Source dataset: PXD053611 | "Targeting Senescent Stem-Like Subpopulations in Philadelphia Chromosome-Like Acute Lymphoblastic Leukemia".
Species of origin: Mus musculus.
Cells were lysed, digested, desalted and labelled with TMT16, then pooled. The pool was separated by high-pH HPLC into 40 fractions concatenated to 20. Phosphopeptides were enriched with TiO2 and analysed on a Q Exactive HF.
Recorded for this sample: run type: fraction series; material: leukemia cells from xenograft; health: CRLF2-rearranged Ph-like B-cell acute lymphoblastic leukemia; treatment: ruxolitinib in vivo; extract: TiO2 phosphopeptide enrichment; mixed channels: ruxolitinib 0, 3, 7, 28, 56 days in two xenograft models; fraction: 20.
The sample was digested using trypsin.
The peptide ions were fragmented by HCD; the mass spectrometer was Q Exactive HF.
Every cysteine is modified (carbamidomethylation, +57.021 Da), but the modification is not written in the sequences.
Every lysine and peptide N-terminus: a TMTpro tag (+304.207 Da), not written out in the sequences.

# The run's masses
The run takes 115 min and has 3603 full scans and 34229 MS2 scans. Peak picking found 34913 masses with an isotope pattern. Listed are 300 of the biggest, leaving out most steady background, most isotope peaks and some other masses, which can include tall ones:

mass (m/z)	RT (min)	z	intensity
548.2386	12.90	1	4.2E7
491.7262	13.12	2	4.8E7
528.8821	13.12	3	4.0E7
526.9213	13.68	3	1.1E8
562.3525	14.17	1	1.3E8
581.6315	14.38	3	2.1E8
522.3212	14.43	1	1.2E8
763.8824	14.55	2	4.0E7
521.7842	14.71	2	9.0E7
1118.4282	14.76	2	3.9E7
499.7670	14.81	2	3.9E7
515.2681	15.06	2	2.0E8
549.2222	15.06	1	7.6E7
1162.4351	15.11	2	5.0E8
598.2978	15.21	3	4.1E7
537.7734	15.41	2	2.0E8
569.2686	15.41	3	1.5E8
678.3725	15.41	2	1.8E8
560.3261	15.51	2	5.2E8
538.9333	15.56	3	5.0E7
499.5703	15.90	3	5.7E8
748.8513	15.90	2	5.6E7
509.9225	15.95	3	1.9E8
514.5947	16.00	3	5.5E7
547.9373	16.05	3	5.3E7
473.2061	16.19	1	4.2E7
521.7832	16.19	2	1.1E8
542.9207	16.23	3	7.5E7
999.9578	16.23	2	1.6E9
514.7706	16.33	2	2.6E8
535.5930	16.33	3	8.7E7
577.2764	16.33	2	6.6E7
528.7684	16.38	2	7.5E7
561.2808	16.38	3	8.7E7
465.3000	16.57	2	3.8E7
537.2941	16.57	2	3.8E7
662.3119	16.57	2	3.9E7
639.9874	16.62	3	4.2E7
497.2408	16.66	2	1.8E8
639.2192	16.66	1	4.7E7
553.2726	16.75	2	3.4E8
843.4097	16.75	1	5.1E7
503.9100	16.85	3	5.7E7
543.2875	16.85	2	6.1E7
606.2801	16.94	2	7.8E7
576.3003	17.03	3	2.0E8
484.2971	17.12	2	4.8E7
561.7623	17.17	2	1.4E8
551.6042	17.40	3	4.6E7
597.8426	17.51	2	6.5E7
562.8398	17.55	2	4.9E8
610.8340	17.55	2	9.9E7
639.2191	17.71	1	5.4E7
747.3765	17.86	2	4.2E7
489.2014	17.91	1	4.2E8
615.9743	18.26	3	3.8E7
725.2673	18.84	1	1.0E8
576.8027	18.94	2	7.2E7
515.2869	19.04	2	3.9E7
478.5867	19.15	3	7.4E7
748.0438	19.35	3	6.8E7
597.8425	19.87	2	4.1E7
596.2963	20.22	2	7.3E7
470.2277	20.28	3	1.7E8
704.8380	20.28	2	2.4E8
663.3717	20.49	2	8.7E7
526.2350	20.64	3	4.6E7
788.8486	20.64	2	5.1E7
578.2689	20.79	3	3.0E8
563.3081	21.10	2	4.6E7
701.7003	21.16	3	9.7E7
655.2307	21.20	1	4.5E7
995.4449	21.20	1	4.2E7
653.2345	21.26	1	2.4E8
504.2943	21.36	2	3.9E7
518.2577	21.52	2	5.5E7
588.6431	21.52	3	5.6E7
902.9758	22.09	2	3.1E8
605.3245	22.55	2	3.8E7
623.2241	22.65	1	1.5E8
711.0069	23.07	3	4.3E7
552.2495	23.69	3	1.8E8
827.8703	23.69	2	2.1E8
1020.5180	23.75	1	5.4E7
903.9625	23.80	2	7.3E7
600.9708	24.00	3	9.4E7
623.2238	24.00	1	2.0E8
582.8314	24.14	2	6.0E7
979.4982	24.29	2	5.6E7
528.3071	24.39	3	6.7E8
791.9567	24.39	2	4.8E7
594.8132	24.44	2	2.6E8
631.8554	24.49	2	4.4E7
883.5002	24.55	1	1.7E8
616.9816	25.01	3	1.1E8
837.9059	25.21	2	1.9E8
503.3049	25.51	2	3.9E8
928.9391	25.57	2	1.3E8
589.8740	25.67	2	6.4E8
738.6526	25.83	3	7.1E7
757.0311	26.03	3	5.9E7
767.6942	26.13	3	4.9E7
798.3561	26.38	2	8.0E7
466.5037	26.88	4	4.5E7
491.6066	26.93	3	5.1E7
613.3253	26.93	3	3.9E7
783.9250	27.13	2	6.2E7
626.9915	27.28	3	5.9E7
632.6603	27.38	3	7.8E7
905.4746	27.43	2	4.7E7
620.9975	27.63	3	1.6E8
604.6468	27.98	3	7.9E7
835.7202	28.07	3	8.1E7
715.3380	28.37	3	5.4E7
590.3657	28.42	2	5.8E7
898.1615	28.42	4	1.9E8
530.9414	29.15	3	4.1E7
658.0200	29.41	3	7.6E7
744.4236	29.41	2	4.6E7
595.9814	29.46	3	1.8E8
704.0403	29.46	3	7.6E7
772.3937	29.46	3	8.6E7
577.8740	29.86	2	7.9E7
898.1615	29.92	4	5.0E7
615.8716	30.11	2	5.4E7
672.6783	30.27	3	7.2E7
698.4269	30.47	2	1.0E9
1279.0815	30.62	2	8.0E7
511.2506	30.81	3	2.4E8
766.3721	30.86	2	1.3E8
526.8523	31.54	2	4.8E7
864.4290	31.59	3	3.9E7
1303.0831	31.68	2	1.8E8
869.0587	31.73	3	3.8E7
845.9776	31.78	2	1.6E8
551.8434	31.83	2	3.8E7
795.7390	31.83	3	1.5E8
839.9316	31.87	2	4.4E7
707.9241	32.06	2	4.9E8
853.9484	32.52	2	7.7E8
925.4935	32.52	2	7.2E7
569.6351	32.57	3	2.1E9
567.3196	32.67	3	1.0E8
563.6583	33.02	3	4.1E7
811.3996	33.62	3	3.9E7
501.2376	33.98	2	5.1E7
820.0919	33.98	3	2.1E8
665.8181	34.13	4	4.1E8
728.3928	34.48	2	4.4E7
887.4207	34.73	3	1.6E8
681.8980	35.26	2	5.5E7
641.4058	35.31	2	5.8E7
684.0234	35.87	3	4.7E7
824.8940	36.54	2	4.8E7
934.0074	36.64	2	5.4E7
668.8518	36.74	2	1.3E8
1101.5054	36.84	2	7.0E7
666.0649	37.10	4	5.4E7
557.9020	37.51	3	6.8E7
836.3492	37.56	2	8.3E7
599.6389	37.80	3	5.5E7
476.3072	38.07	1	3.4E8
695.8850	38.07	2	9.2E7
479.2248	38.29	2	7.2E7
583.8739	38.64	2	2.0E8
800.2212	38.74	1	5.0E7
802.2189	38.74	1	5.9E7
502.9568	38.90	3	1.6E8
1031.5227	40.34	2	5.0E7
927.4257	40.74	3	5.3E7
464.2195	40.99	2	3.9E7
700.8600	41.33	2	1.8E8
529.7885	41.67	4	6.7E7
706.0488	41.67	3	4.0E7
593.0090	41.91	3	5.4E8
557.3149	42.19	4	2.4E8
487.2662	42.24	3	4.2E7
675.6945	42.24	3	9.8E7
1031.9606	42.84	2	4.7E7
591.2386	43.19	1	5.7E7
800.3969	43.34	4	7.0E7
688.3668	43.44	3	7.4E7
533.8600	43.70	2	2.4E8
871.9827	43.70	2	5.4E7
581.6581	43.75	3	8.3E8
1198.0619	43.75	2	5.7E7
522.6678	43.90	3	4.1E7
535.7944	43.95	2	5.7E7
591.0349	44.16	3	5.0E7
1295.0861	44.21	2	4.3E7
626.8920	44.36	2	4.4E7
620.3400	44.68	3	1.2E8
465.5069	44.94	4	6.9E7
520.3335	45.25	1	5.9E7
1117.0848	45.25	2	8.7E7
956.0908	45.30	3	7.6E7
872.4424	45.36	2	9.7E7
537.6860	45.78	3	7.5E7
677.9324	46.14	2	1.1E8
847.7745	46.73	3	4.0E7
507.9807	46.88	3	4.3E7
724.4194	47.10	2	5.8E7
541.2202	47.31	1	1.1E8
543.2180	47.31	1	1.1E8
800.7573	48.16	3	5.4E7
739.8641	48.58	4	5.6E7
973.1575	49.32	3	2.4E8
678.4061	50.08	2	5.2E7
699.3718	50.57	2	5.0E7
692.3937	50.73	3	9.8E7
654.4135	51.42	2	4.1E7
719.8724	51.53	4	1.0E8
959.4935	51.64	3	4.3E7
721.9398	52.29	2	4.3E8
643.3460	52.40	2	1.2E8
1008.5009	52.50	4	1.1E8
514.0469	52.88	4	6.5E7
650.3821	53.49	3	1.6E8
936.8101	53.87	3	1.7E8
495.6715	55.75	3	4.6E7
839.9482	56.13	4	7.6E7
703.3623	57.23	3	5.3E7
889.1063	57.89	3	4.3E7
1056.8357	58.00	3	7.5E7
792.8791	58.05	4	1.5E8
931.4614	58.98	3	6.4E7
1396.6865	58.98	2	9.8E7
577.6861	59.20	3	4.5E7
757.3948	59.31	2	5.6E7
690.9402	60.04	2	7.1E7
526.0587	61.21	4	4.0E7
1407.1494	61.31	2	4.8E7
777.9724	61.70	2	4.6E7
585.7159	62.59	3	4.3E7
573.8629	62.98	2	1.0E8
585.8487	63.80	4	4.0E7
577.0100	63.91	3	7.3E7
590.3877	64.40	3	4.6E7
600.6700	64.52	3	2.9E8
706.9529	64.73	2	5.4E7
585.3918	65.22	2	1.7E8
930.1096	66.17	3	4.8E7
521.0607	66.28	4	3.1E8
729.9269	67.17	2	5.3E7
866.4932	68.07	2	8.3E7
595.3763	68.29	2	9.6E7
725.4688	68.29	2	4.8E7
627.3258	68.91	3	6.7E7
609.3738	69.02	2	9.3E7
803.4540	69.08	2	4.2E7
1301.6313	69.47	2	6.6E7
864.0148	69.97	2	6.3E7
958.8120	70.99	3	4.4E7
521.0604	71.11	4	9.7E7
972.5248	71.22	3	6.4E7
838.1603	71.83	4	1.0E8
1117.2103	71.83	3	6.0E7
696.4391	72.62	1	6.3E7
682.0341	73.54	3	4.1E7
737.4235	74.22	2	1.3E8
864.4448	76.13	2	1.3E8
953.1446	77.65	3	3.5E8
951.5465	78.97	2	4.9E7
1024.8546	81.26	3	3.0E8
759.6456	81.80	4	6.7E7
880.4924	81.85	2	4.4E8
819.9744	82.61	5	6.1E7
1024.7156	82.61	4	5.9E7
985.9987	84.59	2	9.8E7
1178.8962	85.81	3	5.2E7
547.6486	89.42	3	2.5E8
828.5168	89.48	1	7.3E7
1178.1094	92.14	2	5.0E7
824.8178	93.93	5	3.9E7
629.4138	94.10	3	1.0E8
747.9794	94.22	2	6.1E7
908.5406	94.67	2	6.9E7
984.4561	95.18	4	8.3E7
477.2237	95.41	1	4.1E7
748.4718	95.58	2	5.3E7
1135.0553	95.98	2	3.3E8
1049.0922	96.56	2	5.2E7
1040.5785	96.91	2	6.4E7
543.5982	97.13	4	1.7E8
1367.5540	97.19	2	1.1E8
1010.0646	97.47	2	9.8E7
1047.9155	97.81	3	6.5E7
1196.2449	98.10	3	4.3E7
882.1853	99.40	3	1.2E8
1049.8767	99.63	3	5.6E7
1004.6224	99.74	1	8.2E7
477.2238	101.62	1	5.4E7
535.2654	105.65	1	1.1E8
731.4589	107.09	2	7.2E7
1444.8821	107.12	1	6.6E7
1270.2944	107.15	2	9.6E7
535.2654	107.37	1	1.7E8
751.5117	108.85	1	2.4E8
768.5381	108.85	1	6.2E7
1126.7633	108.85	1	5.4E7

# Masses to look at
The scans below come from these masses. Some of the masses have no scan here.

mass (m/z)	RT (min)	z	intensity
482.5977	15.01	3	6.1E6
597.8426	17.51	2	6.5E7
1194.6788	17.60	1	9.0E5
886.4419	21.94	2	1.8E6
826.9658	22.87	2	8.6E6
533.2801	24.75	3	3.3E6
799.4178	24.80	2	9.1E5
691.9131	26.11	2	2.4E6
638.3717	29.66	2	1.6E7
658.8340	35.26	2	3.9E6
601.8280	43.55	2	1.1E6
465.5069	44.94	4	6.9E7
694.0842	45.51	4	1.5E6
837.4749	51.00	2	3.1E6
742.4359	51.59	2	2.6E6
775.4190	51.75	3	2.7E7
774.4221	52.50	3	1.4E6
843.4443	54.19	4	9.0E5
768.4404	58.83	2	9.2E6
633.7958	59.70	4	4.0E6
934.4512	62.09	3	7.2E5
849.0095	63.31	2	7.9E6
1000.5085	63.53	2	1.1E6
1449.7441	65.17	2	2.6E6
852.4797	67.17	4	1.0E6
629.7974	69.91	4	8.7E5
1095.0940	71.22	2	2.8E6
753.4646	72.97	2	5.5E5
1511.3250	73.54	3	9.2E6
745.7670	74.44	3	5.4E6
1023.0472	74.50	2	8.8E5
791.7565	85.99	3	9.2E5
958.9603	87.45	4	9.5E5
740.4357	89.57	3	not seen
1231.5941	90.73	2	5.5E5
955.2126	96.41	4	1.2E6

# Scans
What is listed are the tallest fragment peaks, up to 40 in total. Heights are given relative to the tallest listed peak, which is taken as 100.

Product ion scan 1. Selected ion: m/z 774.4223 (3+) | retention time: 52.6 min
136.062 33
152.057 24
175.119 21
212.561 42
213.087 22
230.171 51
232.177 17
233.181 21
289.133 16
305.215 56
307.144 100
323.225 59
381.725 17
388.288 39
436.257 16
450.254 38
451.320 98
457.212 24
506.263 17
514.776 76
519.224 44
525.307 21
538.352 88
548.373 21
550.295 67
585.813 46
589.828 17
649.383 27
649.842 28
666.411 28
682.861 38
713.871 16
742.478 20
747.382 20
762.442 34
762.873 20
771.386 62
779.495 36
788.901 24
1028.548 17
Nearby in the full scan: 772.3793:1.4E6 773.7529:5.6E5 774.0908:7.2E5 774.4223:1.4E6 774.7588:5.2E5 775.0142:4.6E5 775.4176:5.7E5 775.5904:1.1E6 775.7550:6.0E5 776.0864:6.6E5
Proposed sequence: RTAEHEAAQQDLQSK isolated at M+1 [almost certain, 99%]
Labelled peaks: 451.320: y1, 538.352: y2, 666.411: y3, 779.495: y4, 762.442: b4, 381.725: b4^2, 450.254: b5^2, 1028.548: b6, 514.776: b6^2, 550.295: b7^2, 585.813: b8^2, 649.842: b9^2, 713.871: b10^2, 771.386: b11^2, 649.383: y3-NH3, 506.263: b6-NH3^2, 762.873: b11-NH3^2, 305.215: whole tag

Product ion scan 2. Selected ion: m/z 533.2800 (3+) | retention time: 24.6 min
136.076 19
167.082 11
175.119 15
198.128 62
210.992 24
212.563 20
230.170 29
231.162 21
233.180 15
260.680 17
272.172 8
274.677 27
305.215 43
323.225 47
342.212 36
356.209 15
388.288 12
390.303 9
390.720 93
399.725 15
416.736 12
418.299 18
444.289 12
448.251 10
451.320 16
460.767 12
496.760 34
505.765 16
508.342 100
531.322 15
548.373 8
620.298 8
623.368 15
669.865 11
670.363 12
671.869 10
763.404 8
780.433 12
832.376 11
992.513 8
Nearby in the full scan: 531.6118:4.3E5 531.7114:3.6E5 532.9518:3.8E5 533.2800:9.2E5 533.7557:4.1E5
Proposed sequence: RSYS[Phospho]PDGK [almost certain, 99%]
Labelled peaks: 451.320: y1, 508.342: y2, 623.368: y3, 231.162: b1^2, 274.677: b2^2, 356.209: b3^2, 531.322: b2-NH3, 780.433: b4-H3PO4, 390.720: b4-H3PO4^2, 992.513: b6-H3PO4, 496.760: b6-H3PO4^2, 136.076: imm Y, 305.215: whole tag

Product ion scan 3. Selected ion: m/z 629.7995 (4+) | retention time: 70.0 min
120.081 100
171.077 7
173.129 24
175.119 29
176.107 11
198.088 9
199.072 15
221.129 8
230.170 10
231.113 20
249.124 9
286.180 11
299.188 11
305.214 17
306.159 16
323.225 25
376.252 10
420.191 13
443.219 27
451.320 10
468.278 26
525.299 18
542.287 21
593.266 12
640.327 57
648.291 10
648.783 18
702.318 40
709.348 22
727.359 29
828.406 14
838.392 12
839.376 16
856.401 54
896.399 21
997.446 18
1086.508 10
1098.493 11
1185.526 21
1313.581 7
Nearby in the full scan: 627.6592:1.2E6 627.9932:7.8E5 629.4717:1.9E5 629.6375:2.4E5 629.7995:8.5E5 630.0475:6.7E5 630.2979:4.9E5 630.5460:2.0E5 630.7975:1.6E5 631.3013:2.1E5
Proposed sequence: YGDSEFTVQSTTGHCVHMR [almost certain, 99%]
Labelled peaks: 175.119: y1, 306.159: y2, 443.219: y3, 542.287: y4, 702.318: y5, 839.376: y6, 420.191: y6^2, 896.399: y7, 997.446: y8, 1098.493: y9, 1185.526: y10, 593.266: y10^2, 1313.581: y11, 468.278: b1, 525.299: b2, 640.327: b3, 727.359: b4, 856.401: b5, 648.291: y11-H2O^2, 648.783: y11-NH3^2, 709.348: b4-H2O, 838.392: b5-H2O, 1086.508: b7-H2O, 828.406: a5, 221.129: int FT-CO, 231.113: int FT-H2O, 249.124: int FT, 120.081: imm F, 305.214: whole tag

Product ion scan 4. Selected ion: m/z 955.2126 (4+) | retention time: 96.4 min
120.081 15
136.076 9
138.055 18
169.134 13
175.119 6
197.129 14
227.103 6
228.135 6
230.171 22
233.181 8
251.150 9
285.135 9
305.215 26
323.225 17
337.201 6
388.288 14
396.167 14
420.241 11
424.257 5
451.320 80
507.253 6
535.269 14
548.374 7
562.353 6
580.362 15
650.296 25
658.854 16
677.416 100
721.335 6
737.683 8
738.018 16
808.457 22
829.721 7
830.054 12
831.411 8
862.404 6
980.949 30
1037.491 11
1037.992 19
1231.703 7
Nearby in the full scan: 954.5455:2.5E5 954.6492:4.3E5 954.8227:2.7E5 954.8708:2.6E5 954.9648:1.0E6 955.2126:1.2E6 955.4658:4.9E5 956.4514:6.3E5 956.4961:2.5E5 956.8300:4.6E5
Proposed sequence: DDDAYKTEDS[Phospho]DDIHFEPVVQMPEK isolated at M+2 [highly likely, 90%] or DDDAYKT[Phospho]EDSDDIHFEPVVQMPEK isolated at M+2 [less likely, 5%]
The doubt is over which residue is modified.
Labelled peaks (top candidate): 451.320: y1, 580.362: y2, 677.416: y3, 808.457: y4, 1231.703: y8, 420.241: b1, 535.269: b2, 650.296: b3, 721.335: b4, 658.854: b6^2, 831.411: b9^2, 562.353: y2-H2O, 980.949: b12-H3PO4^2, 1037.491: b13-H3PO4^2, 169.134: int PV-CO, 197.129: int PV, 227.103: int EP, 228.135: int VQ, 251.150: int IH, 285.135: int HF, 424.257: int PVVQ, 120.081: imm F, 136.076: imm Y, 305.215: whole tag, 1037.992: b13-H3PO4^2 isotope

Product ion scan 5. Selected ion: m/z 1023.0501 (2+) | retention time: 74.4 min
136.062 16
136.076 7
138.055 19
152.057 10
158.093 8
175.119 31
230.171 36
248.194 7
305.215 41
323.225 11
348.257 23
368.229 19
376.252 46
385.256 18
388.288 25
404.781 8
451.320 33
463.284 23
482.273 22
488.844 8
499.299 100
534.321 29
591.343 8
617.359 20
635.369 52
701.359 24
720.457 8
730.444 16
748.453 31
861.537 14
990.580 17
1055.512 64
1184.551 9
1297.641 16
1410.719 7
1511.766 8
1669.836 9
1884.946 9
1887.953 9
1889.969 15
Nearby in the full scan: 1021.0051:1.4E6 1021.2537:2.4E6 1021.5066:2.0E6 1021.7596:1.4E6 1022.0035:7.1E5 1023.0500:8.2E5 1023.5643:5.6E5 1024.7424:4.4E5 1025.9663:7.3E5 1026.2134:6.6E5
Proposed sequence: ASATIIEPAGESDNPLR [almost certain, 99%]
Labelled peaks: 175.119: y1, 385.256: y3, 499.299: y4, 701.359: y6, 1055.512: y10, 1184.551: y11, 1297.641: y12, 1410.719: y13, 1511.766: y14, 1669.836: y16, 376.252: b1, 463.284: b2, 534.321: b3, 635.369: b4, 748.453: b5, 861.537: b6, 990.580: b7, 158.093: y1-NH3, 368.229: y3-NH3, 482.273: y4-NH3, 617.359: b4-H2O, 730.444: b5-H2O, 348.257: a1, 720.457: a5, 305.215: whole tag

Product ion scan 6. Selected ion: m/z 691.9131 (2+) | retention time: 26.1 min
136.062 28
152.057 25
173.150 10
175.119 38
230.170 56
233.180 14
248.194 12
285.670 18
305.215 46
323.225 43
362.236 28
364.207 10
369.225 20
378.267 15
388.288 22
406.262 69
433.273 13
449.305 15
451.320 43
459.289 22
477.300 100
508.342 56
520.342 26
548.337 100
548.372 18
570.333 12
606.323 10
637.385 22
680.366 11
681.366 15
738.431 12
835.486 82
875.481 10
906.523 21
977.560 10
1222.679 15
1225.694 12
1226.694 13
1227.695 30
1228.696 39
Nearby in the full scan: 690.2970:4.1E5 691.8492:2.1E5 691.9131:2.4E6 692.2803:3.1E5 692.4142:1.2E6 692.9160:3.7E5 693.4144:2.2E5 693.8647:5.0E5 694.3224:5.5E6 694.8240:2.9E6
Proposed sequence: TAAPTEGK [almost certain, 99%]
Labelled peaks: 451.320: y1, 508.342: y2, 637.385: y3, 738.431: y4, 835.486: y5, 906.523: y6, 977.560: y7, 406.262: b1, 477.300: b2, 548.337: b3, 875.481: b6, 459.289: b2-H2O, 378.267: a1, 449.305: a2, 520.342: a3, 305.215: whole tag

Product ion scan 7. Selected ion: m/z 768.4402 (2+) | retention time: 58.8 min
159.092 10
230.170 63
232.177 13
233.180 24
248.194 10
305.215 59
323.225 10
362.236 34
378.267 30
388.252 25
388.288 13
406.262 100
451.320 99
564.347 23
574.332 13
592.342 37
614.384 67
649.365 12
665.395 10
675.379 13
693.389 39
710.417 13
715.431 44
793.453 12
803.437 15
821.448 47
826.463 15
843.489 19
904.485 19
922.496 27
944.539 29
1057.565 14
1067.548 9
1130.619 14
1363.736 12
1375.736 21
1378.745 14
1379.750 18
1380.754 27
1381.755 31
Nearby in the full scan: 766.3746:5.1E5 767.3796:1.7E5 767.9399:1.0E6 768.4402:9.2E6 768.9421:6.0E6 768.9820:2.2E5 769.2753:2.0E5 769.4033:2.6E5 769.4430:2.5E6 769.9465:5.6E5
Proposed sequence: TWTQTYK [almost certain, 99%]
Labelled peaks: 451.320: y1, 614.384: y2, 715.431: y3, 843.489: y4, 944.539: y5, 1130.619: y6, 406.262: b1, 592.342: b2, 693.389: b3, 821.448: b4, 922.496: b5, 826.463: y4-NH3, 574.332: b2-H2O, 675.379: b3-H2O, 803.437: b4-H2O, 904.485: b5-H2O, 1067.548: b6-H2O, 378.267: a1, 564.347: a2, 665.395: a3, 793.453: a4, 159.092: imm W, 305.215: whole tag

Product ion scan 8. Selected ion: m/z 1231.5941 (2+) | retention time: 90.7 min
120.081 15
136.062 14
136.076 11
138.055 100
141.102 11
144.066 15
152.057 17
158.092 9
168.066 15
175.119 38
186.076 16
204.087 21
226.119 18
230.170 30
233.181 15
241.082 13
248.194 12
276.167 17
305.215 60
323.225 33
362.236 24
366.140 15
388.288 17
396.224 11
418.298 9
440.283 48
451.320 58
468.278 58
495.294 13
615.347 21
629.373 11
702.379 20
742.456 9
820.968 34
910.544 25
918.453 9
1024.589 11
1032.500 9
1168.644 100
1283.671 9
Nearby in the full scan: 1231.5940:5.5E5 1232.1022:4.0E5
Proposed sequence: YFSSENM[Oxidation]DGSNPALNVLQR [highly likely, 90%]
Labelled peaks: 175.119: y1, 629.373: y5, 742.456: y6, 910.544: y8, 1024.589: y9, 1168.644: y11, 1283.671: y12, 468.278: b1, 615.347: b2, 702.379: b3, 918.453: b5, 1032.500: b6, 158.092: y1-NH3, 440.283: a1, 396.224: int NPAL, 495.294: int PALNV, 120.081: imm F, 136.076: imm Y, 305.215: whole tag

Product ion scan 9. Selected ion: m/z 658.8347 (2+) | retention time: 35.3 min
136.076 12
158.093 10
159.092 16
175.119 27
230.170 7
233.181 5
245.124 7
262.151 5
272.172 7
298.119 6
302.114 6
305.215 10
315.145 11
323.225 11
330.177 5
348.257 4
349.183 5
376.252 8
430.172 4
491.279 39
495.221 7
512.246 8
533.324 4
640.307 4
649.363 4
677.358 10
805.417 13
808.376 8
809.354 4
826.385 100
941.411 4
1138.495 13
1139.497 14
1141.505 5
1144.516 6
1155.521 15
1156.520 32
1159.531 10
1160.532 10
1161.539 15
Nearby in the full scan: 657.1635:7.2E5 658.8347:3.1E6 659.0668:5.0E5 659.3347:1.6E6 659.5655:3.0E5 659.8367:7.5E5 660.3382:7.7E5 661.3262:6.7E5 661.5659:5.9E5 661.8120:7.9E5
Proposed sequence: ADWQYSSR [almost certain, 99%]
Labelled peaks: 175.119: y1, 262.151: y2, 349.183: y3, 512.246: y4, 640.307: y5, 826.385: y6, 941.411: y7, 376.252: b1, 491.279: b2, 677.358: b3, 805.417: b4, 158.093: y1-NH3, 245.124: y2-NH3, 495.221: y4-NH3, 808.376: y6-H2O, 809.354: y6-NH3, 348.257: a1, 649.363: a3, 302.114: int DW, 315.145: int WQ, 430.172: int DWQ, 136.076: imm Y, 159.092: imm W, 305.215: whole tag

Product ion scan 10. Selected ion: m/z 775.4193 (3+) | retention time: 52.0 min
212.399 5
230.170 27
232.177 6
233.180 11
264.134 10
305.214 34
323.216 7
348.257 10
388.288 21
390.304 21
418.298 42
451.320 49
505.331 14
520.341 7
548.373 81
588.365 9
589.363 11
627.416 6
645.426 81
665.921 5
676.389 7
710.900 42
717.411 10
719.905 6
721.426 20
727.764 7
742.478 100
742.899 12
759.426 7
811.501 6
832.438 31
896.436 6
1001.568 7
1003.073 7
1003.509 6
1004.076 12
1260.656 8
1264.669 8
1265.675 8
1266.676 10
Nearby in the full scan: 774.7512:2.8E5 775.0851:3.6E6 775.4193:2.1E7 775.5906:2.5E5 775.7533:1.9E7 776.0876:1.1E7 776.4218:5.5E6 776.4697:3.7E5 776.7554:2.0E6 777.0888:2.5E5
Proposed sequence: LSM[Oxidation]EDSKS[Phospho]PPPK [highly likely, 90%] or LSM[Oxidation]EDS[Phospho]KSPPPK [less likely, 10%]
The doubt is over which residue is modified.
Labelled peaks (top candidate): 451.320: y1, 548.373: y2, 645.426: y3, 323.216: y3^2, 742.478: y4, 418.298: b1, 505.331: b2, 896.436: b5, 627.416: y3-H2O, 811.501: y5-H3PO4, 665.921: y7-H3PO4^2, 588.365: b3-CH4SO, 717.411: b4-CH4SO, 832.438: b5-CH4SO, 742.899: b8-H3PO4^2, 390.304: a1, 520.341: int SK, 305.214: whole tag

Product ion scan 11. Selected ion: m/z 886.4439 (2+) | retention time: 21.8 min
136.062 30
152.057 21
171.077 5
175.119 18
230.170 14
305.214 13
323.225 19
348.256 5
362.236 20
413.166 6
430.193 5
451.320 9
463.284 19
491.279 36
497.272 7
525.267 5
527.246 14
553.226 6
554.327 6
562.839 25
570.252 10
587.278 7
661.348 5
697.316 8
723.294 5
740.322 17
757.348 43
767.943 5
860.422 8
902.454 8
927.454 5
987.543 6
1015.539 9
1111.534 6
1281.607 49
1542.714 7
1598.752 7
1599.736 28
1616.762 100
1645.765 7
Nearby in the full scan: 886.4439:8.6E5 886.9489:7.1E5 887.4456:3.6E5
Proposed sequence: GEP[Oxidation]GPSGLP[Oxidation]GP[Oxidation]P[Oxidation]GER [more likely than not, 75%]
Labelled peaks: 175.119: y1, 587.278: y5, 757.348: y7, 927.454: y9, 1111.534: y11, 1281.607: y13, 362.236: b1, 491.279: b2, 661.348: b4, 902.454: b7, 1015.539: b8, 570.252: y5-NH3, 740.322: y7-NH3, 697.316: y14-NH3^2, 463.284: a2, 987.543: a8, 171.077: int P[Oxidation]G, 413.166: int P[Oxidation]P[Oxidation]GE, 525.267: int P[Oxidation]GPSGL, 305.214: whole tag

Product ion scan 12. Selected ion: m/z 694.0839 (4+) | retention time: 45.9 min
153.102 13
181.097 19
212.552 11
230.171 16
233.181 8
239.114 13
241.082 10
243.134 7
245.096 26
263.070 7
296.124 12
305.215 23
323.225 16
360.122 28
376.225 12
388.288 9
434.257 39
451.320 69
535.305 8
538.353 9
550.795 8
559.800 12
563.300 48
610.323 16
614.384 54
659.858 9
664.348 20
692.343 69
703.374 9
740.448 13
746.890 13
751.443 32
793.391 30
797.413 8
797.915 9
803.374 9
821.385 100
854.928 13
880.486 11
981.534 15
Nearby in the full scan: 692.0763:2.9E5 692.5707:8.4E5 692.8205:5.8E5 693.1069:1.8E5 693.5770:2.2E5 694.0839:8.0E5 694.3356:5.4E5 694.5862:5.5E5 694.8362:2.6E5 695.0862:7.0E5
Proposed sequence: EEEEPM[Oxidation]DTSSVTHTEHYK [almost certain, 99%]
Labelled peaks: 451.320: y1, 614.384: y2, 751.443: y3, 376.225: y3^2, 880.486: y4, 981.534: y5, 559.800: y6^2, 610.323: y7^2, 659.858: y8^2, 703.374: y9^2, 746.890: y10^2, 797.413: y11^2, 854.928: y12^2, 434.257: b1, 563.300: b2, 692.343: b3, 821.385: b4, 550.795: y6-H2O^2, 803.374: b4-H2O, 535.305: a2, 664.348: a3, 793.391: a4, 239.114: int TH, 245.096: int PM[Oxidation], 263.070: int M[Oxidation]D, 360.122: int PM[Oxidation]D, 305.215: whole tag, 797.915: y11^2 isotope

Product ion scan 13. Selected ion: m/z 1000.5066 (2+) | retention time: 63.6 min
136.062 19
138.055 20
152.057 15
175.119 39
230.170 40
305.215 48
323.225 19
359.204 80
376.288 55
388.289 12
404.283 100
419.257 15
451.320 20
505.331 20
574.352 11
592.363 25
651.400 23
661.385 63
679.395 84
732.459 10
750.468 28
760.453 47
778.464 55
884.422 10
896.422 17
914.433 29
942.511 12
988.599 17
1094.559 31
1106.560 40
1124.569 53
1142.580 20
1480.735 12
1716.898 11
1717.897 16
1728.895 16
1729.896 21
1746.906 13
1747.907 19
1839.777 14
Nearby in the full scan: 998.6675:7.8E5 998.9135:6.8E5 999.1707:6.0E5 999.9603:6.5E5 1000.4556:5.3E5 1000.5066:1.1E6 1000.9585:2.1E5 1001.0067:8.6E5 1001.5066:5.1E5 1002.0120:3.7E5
Proposed sequence: VTSSVPLPSGGTSS[Phospho]PSR [more likely than not, 70%] or VTSSVPLPS[Phospho]GGTSSPSR [less likely, 15%] or VTSSVPLPSGGTS[Phospho]SPSR [less likely, 10%] or VTSSVPLPSGGT[Phospho]SSPSR [less likely, 5%]
The doubt is over which residue is modified.
Labelled peaks (top candidate): 175.119: y1, 359.204: y3, 404.283: b1, 505.331: b2, 592.363: b3, 679.395: b4, 778.464: b5, 988.599: b7, 914.433: y10-H3PO4, 1124.569: y12-H3PO4, 574.352: b3-H2O, 661.385: b4-H2O, 760.453: b5-H2O, 376.288: a1, 651.400: a4, 750.468: a5, 305.215: whole tag

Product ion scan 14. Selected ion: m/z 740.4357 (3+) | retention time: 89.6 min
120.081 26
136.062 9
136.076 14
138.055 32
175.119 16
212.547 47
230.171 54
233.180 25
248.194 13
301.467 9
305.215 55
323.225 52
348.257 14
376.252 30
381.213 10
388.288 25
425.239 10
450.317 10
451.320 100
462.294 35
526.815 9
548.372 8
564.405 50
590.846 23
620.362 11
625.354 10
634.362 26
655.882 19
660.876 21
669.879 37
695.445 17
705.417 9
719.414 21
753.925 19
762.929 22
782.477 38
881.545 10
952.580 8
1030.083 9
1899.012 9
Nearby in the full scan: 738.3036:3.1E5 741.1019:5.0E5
Proposed sequence: AKDEQSAVSMLK [almost certain, 99%]
Labelled peaks: 451.320: y1, 564.405: y2, 695.445: y3, 782.477: y4, 881.545: y5, 952.580: y6, 376.252: b1, 462.294: b3^2, 526.815: b4^2, 590.846: b5^2, 634.362: b6^2, 669.879: b7^2, 719.414: b8^2, 762.929: b9^2, 625.354: b6-H2O^2, 660.876: b7-H2O^2, 753.925: b9-H2O^2, 348.257: a1, 305.215: whole tag

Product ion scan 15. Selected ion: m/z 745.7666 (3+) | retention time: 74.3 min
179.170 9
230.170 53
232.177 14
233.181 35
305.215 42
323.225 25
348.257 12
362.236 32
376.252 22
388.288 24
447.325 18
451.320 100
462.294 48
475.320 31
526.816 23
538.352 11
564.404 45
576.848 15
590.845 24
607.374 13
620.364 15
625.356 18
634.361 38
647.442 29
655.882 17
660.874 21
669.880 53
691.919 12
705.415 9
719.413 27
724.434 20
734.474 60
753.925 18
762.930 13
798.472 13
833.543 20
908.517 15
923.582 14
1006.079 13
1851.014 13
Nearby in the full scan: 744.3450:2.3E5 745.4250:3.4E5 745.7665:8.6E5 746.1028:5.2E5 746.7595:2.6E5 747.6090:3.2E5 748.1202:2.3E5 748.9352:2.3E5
Compared with scan 14, the neutral mass is about 15.99 Da heavier. Shared peaks include that scan's b4^2, b5^2, b6^2, b7^2, b8^2, b9^2, y1 and y2. Moved by the same mass: that scan's y4 to 798.472.
Proposed sequence: AKDEQSAVSM[Oxidation]LK [almost certain, 99%]
Labelled peaks: 451.320: y1, 564.404: y2, 798.472: y4, 376.252: b1, 923.582: b3, 462.294: b3^2, 526.816: b4^2, 590.845: b5^2, 634.361: b6^2, 669.880: b7^2, 719.413: b8^2, 762.930: b9^2, 647.442: y3-CH4SO, 734.474: y4-CH4SO, 833.543: y5-CH4SO, 625.356: b6-H2O^2, 660.874: b7-H2O^2, 753.925: b9-H2O^2, 348.257: a1, 724.434: prec-CH4SO^3, 305.215: whole tag

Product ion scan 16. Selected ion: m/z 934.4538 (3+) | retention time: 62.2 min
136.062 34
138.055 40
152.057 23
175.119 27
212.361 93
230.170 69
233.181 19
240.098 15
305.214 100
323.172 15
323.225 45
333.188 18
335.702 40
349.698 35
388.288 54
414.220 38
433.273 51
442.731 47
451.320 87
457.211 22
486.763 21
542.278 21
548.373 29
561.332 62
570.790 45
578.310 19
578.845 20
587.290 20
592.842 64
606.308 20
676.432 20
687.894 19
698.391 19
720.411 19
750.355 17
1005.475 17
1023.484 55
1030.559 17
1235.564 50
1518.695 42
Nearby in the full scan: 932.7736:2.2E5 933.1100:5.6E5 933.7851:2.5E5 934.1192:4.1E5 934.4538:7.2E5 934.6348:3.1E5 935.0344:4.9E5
Proposed sequence: GSESSKPWPDATTYGAGS[Phospho]ASR isolated at M+1 [highly likely, 85%] or GSESSKPWPDATTYGAGSAS[Phospho]R isolated at M+1 [less likely, 5%]
The doubt is over which residue is modified.
Labelled peaks (top candidate): 175.119: y1, 333.188: y3, 578.310: b3, 592.842: b6^2, 587.290: y7-H3PO4, 750.355: y8-H3PO4, 1023.484: y11-H3PO4, 1235.564: y13-H3PO4, 1518.695: y15-H3PO4, 305.214: whole tag

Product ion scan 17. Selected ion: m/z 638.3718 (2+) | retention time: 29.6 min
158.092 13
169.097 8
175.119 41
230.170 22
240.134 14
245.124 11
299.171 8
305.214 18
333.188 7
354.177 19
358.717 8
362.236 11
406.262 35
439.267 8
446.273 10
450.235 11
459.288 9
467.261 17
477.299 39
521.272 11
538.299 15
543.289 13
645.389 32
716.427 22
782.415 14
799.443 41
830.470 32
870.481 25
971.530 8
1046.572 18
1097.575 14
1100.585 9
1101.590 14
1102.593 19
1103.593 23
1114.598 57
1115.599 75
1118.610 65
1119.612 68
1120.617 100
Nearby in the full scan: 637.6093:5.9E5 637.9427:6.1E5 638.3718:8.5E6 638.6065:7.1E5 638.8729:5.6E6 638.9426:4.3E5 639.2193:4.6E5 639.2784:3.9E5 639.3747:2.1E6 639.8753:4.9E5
Proposed sequence: TAPAANLASR [almost certain, 99%]
Labelled peaks: 175.119: y1, 333.188: y3, 446.273: y4, 799.443: y8, 870.481: y9, 406.262: b1, 477.299: b2, 645.389: b4, 716.427: b5, 830.470: b6, 158.092: y1-NH3, 245.124: y2-NH3, 543.289: y5-NH3, 782.415: y8-NH3, 459.288: b2-H2O, 240.134: int APA, 299.171: int ANL, 354.177: int PAAN, 467.261: int PAANL, 538.299: int PAANLA, 305.214: whole tag

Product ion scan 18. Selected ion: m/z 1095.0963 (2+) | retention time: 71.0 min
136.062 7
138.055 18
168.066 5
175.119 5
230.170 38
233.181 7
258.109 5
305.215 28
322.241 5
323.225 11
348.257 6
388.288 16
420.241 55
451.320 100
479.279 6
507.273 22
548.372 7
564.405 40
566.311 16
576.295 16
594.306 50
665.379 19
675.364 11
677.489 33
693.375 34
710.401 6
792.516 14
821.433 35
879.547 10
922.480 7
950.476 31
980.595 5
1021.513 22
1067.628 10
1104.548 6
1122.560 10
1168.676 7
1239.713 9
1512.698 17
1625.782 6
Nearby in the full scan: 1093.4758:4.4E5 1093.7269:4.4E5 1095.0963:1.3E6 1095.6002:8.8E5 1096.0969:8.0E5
Proposed sequence: DSSVQEATSTSDILK [almost certain, 99%]
Labelled peaks: 451.320: y1, 564.405: y2, 677.489: y3, 792.516: y4, 879.547: y5, 980.595: y6, 1067.628: y7, 1168.676: y8, 1239.713: y9, 420.241: b1, 507.273: b2, 594.306: b3, 693.375: b4, 821.433: b5, 950.476: b6, 1021.513: b7, 1122.560: b8, 1512.698: b12, 1625.782: b13, 576.295: b3-H2O, 675.364: b4-H2O, 1104.548: b8-H2O, 479.279: a2, 566.311: a3, 665.379: a4, 922.480: a6, 258.109: int QE, 305.215: whole tag

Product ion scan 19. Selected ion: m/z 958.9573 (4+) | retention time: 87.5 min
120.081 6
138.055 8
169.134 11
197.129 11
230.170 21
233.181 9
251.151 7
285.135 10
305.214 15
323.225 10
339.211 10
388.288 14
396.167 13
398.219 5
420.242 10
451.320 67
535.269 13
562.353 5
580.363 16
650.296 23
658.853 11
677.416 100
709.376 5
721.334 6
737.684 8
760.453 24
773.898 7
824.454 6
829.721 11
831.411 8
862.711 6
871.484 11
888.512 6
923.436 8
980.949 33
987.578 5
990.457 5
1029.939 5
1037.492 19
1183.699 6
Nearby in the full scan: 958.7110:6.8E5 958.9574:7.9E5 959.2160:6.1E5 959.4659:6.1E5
Proposed sequence: DDDAYKTEDS[Phospho]DDIHFEPVVQM[Oxidation]PEK isolated at M+1 [more likely than not, 75%] or DDDAYKTEDS[Phospho]DDIHFEPVVQ[Deamidated]M[Oxidation]PEK [less likely, 25%]
A deamidated peptide is hard to tell from a heavier isotope of the unmodified one.
Labelled peaks (top candidate): 451.320: y1, 580.363: y2, 677.416: y3, 339.211: y3^2, 824.454: y4, 420.242: b1, 535.269: b2, 650.296: b3, 721.334: b4, 658.853: b6^2, 709.376: b7^2, 773.898: b8^2, 831.411: b9^2, 1029.939: b12^2, 562.353: y2-H2O, 760.453: y4-CH4SO, 888.512: y5-CH4SO, 987.578: y6-CH4SO, 1183.699: y8-CH4SO, 923.436: b11-H3PO4^2, 980.949: b12-H3PO4^2, 1037.492: b13-H3PO4^2, 169.134: int PV-CO, 197.129: int PV, 251.151: int IH, 285.135: int HF, 398.219: int IHF, 120.081: imm F, 305.214: whole tag

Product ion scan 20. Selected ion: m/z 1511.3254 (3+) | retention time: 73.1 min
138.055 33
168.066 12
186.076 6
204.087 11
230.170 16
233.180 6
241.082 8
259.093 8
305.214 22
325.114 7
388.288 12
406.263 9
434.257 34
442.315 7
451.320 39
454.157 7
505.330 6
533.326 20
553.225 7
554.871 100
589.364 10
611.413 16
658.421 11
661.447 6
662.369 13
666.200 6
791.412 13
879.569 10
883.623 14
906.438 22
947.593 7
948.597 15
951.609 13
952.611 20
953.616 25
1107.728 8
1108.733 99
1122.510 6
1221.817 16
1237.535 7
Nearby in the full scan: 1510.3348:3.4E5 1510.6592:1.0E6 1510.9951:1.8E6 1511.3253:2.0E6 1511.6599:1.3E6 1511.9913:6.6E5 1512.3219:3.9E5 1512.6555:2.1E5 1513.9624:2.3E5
Proposed sequence: no peptide assigned

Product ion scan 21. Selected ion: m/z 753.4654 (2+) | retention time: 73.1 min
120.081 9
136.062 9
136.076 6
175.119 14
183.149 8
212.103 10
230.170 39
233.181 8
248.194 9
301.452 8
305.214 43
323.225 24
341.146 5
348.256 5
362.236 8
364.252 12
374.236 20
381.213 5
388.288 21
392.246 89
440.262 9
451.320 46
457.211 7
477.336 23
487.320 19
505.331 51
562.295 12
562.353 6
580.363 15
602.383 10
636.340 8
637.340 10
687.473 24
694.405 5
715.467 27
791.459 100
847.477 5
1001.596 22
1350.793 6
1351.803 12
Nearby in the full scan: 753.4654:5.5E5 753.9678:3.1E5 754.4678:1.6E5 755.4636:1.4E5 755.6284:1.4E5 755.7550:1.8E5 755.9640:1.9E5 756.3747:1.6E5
Proposed sequence: SLPLPNEK [almost certain, 99%]
Labelled peaks: 451.320: y1, 580.363: y2, 694.405: y3, 791.459: y4, 1001.596: y6, 392.246: b1, 505.331: b2, 602.383: b3, 715.467: b4, 562.353: y2-H2O, 487.320: b2-H2O, 364.252: a1, 477.336: a2, 687.473: a4, 212.103: int PN, 341.146: int PNE, 305.214: whole tag

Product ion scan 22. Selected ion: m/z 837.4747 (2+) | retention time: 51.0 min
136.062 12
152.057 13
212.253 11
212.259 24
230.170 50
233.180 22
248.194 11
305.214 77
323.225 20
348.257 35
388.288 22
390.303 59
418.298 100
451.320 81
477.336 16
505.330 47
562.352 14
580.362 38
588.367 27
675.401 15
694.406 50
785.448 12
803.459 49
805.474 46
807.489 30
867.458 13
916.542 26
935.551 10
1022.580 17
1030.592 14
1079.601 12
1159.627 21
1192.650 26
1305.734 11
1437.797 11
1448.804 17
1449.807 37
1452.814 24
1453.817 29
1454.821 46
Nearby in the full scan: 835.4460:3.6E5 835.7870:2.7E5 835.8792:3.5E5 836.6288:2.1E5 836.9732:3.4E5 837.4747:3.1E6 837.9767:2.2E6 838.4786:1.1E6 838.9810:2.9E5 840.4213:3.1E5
Proposed sequence: LSM[Oxidation]SQLNEK [almost certain, 99%]
Labelled peaks: 451.320: y1, 580.362: y2, 694.406: y3, 807.489: y4, 935.551: y5, 1022.580: y6, 418.298: b1, 505.330: b2, 867.458: b5, 562.352: y2-H2O, 1192.650: y8-CH4SO, 588.367: b3-CH4SO, 675.401: b4-CH4SO, 803.459: b5-CH4SO, 916.542: b6-CH4SO, 1030.592: b7-CH4SO, 1159.627: b8-CH4SO, 390.303: a1, 477.336: a2, 805.474: prec-CH4SO^2, 305.214: whole tag

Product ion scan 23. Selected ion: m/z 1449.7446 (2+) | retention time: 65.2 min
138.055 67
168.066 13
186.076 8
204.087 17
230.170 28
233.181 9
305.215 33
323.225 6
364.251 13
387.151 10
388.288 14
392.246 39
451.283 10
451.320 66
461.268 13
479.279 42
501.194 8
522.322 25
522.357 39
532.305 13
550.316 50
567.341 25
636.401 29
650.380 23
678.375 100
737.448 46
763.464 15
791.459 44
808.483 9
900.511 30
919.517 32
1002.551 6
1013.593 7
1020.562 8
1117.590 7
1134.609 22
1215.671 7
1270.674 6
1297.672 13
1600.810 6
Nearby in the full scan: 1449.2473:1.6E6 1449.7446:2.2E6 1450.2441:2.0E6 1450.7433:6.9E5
Proposed sequence: SSAQLQTNYPSSDNSLYTNAK isolated at M+1 [almost certain, 99%]
Labelled peaks: 451.320: y1, 522.357: y2, 636.401: y3, 737.448: y4, 900.511: y5, 1013.593: y6, 1600.810: y12, 392.246: b1, 479.279: b2, 550.316: b3, 678.375: b4, 791.459: b5, 919.517: b6, 1020.562: b7, 1134.609: b8, 1297.672: b9, 461.268: b2-H2O, 532.305: b3-H2O, 1002.551: b7-H2O, 1117.590: b8-NH3, 364.251: a1, 451.283: a2, 522.322: a3, 650.380: a4, 763.464: a5, 387.151: int PSSD, 501.194: int PSSDN, 305.215: whole tag

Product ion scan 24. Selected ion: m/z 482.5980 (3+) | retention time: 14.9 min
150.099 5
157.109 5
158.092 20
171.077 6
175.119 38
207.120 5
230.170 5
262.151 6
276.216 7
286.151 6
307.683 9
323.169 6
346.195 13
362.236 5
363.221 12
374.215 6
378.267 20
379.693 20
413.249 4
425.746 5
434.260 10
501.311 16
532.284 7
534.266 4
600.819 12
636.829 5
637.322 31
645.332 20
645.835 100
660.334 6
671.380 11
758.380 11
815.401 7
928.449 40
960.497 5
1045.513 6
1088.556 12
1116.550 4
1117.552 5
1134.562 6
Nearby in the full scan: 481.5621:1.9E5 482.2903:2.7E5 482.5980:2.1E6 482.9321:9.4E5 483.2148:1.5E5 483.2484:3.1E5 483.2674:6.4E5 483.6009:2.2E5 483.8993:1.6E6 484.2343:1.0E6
Proposed sequence: GRP[Oxidation]GP[Oxidation]P[Oxidation]GTAGAR [highly likely, 90%]
Labelled peaks: 175.119: y1, 374.215: y4, 532.284: y6, 645.332: y7, 323.169: y7^2, 758.380: y8, 379.693: y8^2, 815.401: y9, 928.449: y10, 362.236: b1, 600.819: b10^2, 157.109: y1-H2O, 158.092: y1-NH3, 286.151: y3-NH3, 534.266: y11-NH3^2, 501.311: b2-NH3, 307.683: b3-NH3^2, 671.380: b4-NH3, 171.077: int P[Oxidation]G

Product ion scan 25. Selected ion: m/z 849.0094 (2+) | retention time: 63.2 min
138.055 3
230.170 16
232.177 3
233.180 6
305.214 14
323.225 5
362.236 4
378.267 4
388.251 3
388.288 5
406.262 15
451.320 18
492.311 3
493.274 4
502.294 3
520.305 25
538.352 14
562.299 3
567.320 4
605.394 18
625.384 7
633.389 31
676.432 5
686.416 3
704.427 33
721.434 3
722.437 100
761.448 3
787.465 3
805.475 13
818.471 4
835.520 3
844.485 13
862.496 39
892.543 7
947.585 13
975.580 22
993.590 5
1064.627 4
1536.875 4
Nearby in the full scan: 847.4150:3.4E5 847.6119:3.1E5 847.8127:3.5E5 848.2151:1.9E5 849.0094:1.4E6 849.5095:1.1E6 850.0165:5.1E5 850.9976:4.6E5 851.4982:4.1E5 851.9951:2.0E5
Proposed sequence: TNLATGLPSSK [almost certain, 99%]
Labelled peaks: 451.320: y1, 538.352: y2, 625.384: y3, 722.437: y4, 835.520: y5, 892.543: y6, 993.590: y7, 1064.627: y8, 406.262: b1, 520.305: b2, 633.389: b3, 704.427: b4, 805.475: b5, 862.496: b6, 975.580: b7, 502.294: b2-H2O, 686.416: b4-H2O, 787.465: b5-H2O, 844.485: b6-H2O, 378.267: a1, 492.311: a2, 605.394: a3, 676.432: a4, 947.585: a7, 305.214: whole tag

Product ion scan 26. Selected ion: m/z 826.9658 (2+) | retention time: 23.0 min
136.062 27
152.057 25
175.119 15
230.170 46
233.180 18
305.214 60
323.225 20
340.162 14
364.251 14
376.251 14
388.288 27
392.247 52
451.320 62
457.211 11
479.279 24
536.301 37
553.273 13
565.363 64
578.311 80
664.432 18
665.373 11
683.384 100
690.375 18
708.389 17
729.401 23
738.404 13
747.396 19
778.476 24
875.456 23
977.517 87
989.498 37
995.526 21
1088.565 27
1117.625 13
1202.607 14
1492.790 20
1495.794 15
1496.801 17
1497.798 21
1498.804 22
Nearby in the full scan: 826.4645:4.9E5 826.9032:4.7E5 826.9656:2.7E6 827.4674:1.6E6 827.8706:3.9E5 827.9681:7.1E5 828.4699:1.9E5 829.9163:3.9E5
Proposed sequence: SSGPGGQNVNK [almost certain, 99%]
Labelled peaks: 451.320: y1, 565.363: y2, 664.432: y3, 778.476: y4, 1117.625: y8, 392.247: b1, 479.279: b2, 536.301: b3, 690.375: b5, 747.396: b6, 875.456: b7, 989.498: b8, 1088.565: b9, 1202.607: b10, 364.251: a1, 340.162: int PGGQ, 553.273: int PGGQNV, 305.214: whole tag

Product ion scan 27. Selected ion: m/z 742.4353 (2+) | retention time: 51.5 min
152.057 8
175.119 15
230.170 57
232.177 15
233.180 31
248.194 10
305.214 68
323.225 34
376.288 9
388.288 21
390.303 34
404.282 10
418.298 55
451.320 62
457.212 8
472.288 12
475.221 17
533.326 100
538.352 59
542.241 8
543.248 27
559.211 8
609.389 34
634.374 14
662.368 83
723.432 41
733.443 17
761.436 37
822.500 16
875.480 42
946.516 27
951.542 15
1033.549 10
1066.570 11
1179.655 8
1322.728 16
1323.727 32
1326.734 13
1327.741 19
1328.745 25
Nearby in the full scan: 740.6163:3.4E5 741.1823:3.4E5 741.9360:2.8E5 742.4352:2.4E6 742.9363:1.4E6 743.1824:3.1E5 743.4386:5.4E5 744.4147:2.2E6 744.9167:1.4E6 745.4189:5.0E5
Proposed sequence: LDEVNASK [almost certain, 99%]
Labelled peaks: 451.320: y1, 538.352: y2, 609.389: y3, 723.432: y4, 822.500: y5, 951.542: y6, 1066.570: y7, 418.298: b1, 533.326: b2, 662.368: b3, 761.436: b4, 875.480: b5, 946.516: b6, 1033.549: b7, 390.303: a1, 634.374: a3, 733.443: a4, 305.214: whole tag

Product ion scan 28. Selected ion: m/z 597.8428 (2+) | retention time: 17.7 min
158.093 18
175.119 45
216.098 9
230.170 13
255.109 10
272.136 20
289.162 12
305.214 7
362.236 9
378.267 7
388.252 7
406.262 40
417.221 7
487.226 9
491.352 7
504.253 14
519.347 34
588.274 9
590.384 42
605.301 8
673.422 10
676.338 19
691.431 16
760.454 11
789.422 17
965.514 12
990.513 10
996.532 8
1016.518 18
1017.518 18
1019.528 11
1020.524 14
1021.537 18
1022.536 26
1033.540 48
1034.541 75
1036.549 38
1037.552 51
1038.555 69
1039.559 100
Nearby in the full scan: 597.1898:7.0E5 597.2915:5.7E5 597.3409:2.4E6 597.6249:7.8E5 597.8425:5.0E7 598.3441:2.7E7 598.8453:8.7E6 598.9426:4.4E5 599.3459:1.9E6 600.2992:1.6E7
Proposed sequence: TIATSQNR [almost certain, 99%]
Labelled peaks: 175.119: y1, 289.162: y2, 417.221: y3, 504.253: y4, 605.301: y5, 676.338: y6, 789.422: y7, 406.262: b1, 519.347: b2, 590.384: b3, 691.431: b4, 158.093: y1-NH3, 272.136: y2-NH3, 487.226: y4-NH3, 588.274: y5-NH3, 673.422: b4-H2O, 760.454: b5-H2O, 378.267: a1, 491.352: a2, 305.214: whole tag

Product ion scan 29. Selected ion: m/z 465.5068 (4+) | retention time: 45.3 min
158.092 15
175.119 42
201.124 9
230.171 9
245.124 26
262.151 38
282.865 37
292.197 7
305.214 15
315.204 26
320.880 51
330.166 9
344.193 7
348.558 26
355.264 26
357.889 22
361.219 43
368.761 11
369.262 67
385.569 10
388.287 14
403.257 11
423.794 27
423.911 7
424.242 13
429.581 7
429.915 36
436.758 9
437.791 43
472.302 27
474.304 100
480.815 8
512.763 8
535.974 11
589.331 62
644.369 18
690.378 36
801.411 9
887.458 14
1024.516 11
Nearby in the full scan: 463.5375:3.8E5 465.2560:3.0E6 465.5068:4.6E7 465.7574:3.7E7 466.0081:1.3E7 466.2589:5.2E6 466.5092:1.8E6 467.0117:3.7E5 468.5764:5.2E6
Proposed sequence: KHS[Phospho]QTDLVSR [almost certain, 99%]
Labelled peaks: 175.119: y1, 262.151: y2, 361.219: y3, 474.304: y4, 589.331: y5, 690.378: y6, 369.262: b1^2, 437.791: b2^2, 292.197: b2^3, 158.092: y1-NH3, 245.124: y2-NH3, 344.193: y3-NH3, 801.411: y7-NH3, 887.458: y8-H3PO4, 1024.516: y9-H3PO4, 512.763: y9-H3PO4^2, 472.302: b3-H3PO4^2, 644.369: b6-H3PO4^2, 330.166: int TDL, 305.214: whole tag

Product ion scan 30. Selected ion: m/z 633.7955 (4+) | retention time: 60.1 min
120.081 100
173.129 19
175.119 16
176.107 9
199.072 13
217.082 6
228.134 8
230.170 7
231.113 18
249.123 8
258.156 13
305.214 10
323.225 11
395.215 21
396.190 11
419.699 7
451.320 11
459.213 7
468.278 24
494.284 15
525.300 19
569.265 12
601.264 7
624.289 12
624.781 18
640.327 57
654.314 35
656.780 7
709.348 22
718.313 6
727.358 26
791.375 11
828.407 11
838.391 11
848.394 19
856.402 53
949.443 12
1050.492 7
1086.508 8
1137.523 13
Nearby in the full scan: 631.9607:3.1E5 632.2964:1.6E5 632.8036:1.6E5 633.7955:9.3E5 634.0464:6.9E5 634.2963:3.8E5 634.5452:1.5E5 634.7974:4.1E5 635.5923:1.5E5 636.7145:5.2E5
Relative to scan 3, the neutral mass is about 15.98 Da heavier. Recurring here: scan 3's b1, b2, b3, b4, b5 and y1. Moved by the same mass, divided by the ion's charge: that scan's y3 to 459.213, y5 to 718.313, y10^2 to 601.264.
Proposed sequence: YGDSEFTVQSTTGHCVHM[Oxidation]R [almost certain, 99%]
Labelled peaks: 175.119: y1, 459.213: y3, 718.313: y5, 601.264: y10^2, 468.278: b1, 525.300: b2, 640.327: b3, 727.358: b4, 856.402: b5, 258.156: y2-CH4SO, 395.215: y3-CH4SO, 494.284: y4-CH4SO, 654.314: y5-CH4SO, 791.375: y6-CH4SO, 848.394: y7-CH4SO, 949.443: y8-CH4SO, 1050.492: y9-CH4SO, 1137.523: y10-CH4SO, 569.265: y10-CH4SO^2, 656.780: y11-NH3^2, 709.348: b4-H2O, 838.391: b5-H2O, 1086.508: b7-H2O, 828.407: a5, 199.072: int SE-H2O, 217.082: int SE, 228.134: int VQ, 231.113: int FT-H2O, 249.123: int FT, 120.081: imm F, 305.214: whole tag

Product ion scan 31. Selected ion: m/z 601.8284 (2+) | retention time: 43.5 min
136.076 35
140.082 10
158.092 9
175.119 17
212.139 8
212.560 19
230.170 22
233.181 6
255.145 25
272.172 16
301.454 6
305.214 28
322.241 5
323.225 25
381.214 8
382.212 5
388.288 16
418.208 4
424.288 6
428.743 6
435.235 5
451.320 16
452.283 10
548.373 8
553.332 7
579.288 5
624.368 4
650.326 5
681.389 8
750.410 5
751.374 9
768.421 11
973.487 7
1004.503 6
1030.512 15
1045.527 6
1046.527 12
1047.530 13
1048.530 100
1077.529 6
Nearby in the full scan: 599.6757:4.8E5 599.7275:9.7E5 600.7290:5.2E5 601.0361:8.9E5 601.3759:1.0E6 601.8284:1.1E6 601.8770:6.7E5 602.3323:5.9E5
Proposed sequence: FTAGSYPR [almost certain, 99%]
Labelled peaks: 175.119: y1, 272.172: y2, 435.235: y3, 579.288: y5, 650.326: y6, 751.374: y7, 452.283: b1, 553.332: b2, 624.368: b3, 681.389: b4, 768.421: b5, 158.092: y1-NH3, 255.145: y2-NH3, 418.208: y3-NH3, 750.410: b5-H2O, 424.288: a1, 136.076: imm Y, 305.214: whole tag

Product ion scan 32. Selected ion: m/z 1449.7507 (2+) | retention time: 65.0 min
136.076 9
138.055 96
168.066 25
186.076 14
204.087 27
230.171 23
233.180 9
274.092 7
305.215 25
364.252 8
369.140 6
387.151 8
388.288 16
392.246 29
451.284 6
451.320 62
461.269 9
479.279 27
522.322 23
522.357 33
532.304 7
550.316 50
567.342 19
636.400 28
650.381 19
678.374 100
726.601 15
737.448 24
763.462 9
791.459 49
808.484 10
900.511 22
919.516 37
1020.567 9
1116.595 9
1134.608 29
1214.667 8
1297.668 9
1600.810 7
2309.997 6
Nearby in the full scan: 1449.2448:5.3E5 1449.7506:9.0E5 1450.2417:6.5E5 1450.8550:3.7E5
Proposed sequence: SSAQLQTNYPSSDNSLYTNAK isolated at M+1 [almost certain, 99%]
Labelled peaks: 451.320: y1, 522.357: y2, 636.400: y3, 737.448: y4, 900.511: y5, 1214.667: y8, 1600.810: y12, 392.246: b1, 479.279: b2, 550.316: b3, 678.374: b4, 791.459: b5, 919.516: b6, 1020.567: b7, 1134.608: b8, 1297.668: b9, 461.269: b2-H2O, 532.304: b3-H2O, 1116.595: b8-H2O, 364.252: a1, 451.284: a2, 522.322: a3, 650.381: a4, 763.462: a5, 387.151: int PSSD, 136.076: imm Y, 305.215: whole tag

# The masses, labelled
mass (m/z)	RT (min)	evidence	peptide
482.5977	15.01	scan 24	GRP[Oxidation]GP[Oxidation]P[Oxidation]GTAGAR
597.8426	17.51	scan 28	TIATSQNR
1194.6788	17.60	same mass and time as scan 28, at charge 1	TIATSQNR
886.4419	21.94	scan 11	GEP[Oxidation]GPSGLP[Oxidation]GP[Oxidation]P[Oxidation]GER (uncertain)
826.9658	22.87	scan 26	SSGPGGQNVNK
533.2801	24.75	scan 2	RSYS[Phospho]PDGK
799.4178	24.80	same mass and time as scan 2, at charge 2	RSYS[Phospho]PDGK
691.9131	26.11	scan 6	TAAPTEGK
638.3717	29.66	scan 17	TAPAANLASR
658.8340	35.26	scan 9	ADWQYSSR
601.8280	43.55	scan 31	FTAGSYPR
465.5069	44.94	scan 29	KHS[Phospho]QTDLVSR
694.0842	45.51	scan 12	EEEEPM[Oxidation]DTSSVTHTEHYK
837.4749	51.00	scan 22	LSM[Oxidation]SQLNEK
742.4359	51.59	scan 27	LDEVNASK
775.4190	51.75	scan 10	LSM[Oxidation]EDSKS[Phospho]PPPK (site uncertain)
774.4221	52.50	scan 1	RTAEHEAAQQDLQSK isolated at M+1
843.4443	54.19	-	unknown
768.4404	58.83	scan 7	TWTQTYK
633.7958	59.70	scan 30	YGDSEFTVQSTTGHCVHM[Oxidation]R
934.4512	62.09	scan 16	GSESSKPWPDATTYGAGS[Phospho]ASR isolated at M+1 (site uncertain)
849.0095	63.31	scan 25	TNLATGLPSSK
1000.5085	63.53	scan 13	VTSSVPLPSGGTSS[Phospho]PSR (site uncertain)
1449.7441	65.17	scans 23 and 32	SSAQLQTNYPSSDNSLYTNAK isolated at M+1
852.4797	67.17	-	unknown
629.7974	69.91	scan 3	YGDSEFTVQSTTGHCVHMR
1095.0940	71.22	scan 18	DSSVQEATSTSDILK
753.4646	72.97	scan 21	SLPLPNEK
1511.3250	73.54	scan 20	unknown
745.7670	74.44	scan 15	AKDEQSAVSM[Oxidation]LK
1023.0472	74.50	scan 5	ASATIIEPAGESDNPLR
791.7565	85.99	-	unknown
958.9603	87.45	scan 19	DDDAYKTEDS[Phospho]DDIHFEPVVQM[Oxidation]PEK isolated at M+1 (uncertain)
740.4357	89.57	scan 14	AKDEQSAVSMLK
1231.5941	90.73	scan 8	YFSSENM[Oxidation]DGSNPALNVLQR
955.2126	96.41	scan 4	DDDAYKTEDS[Phospho]DDIHFEPVVQMPEK isolated at M+2 (site uncertain)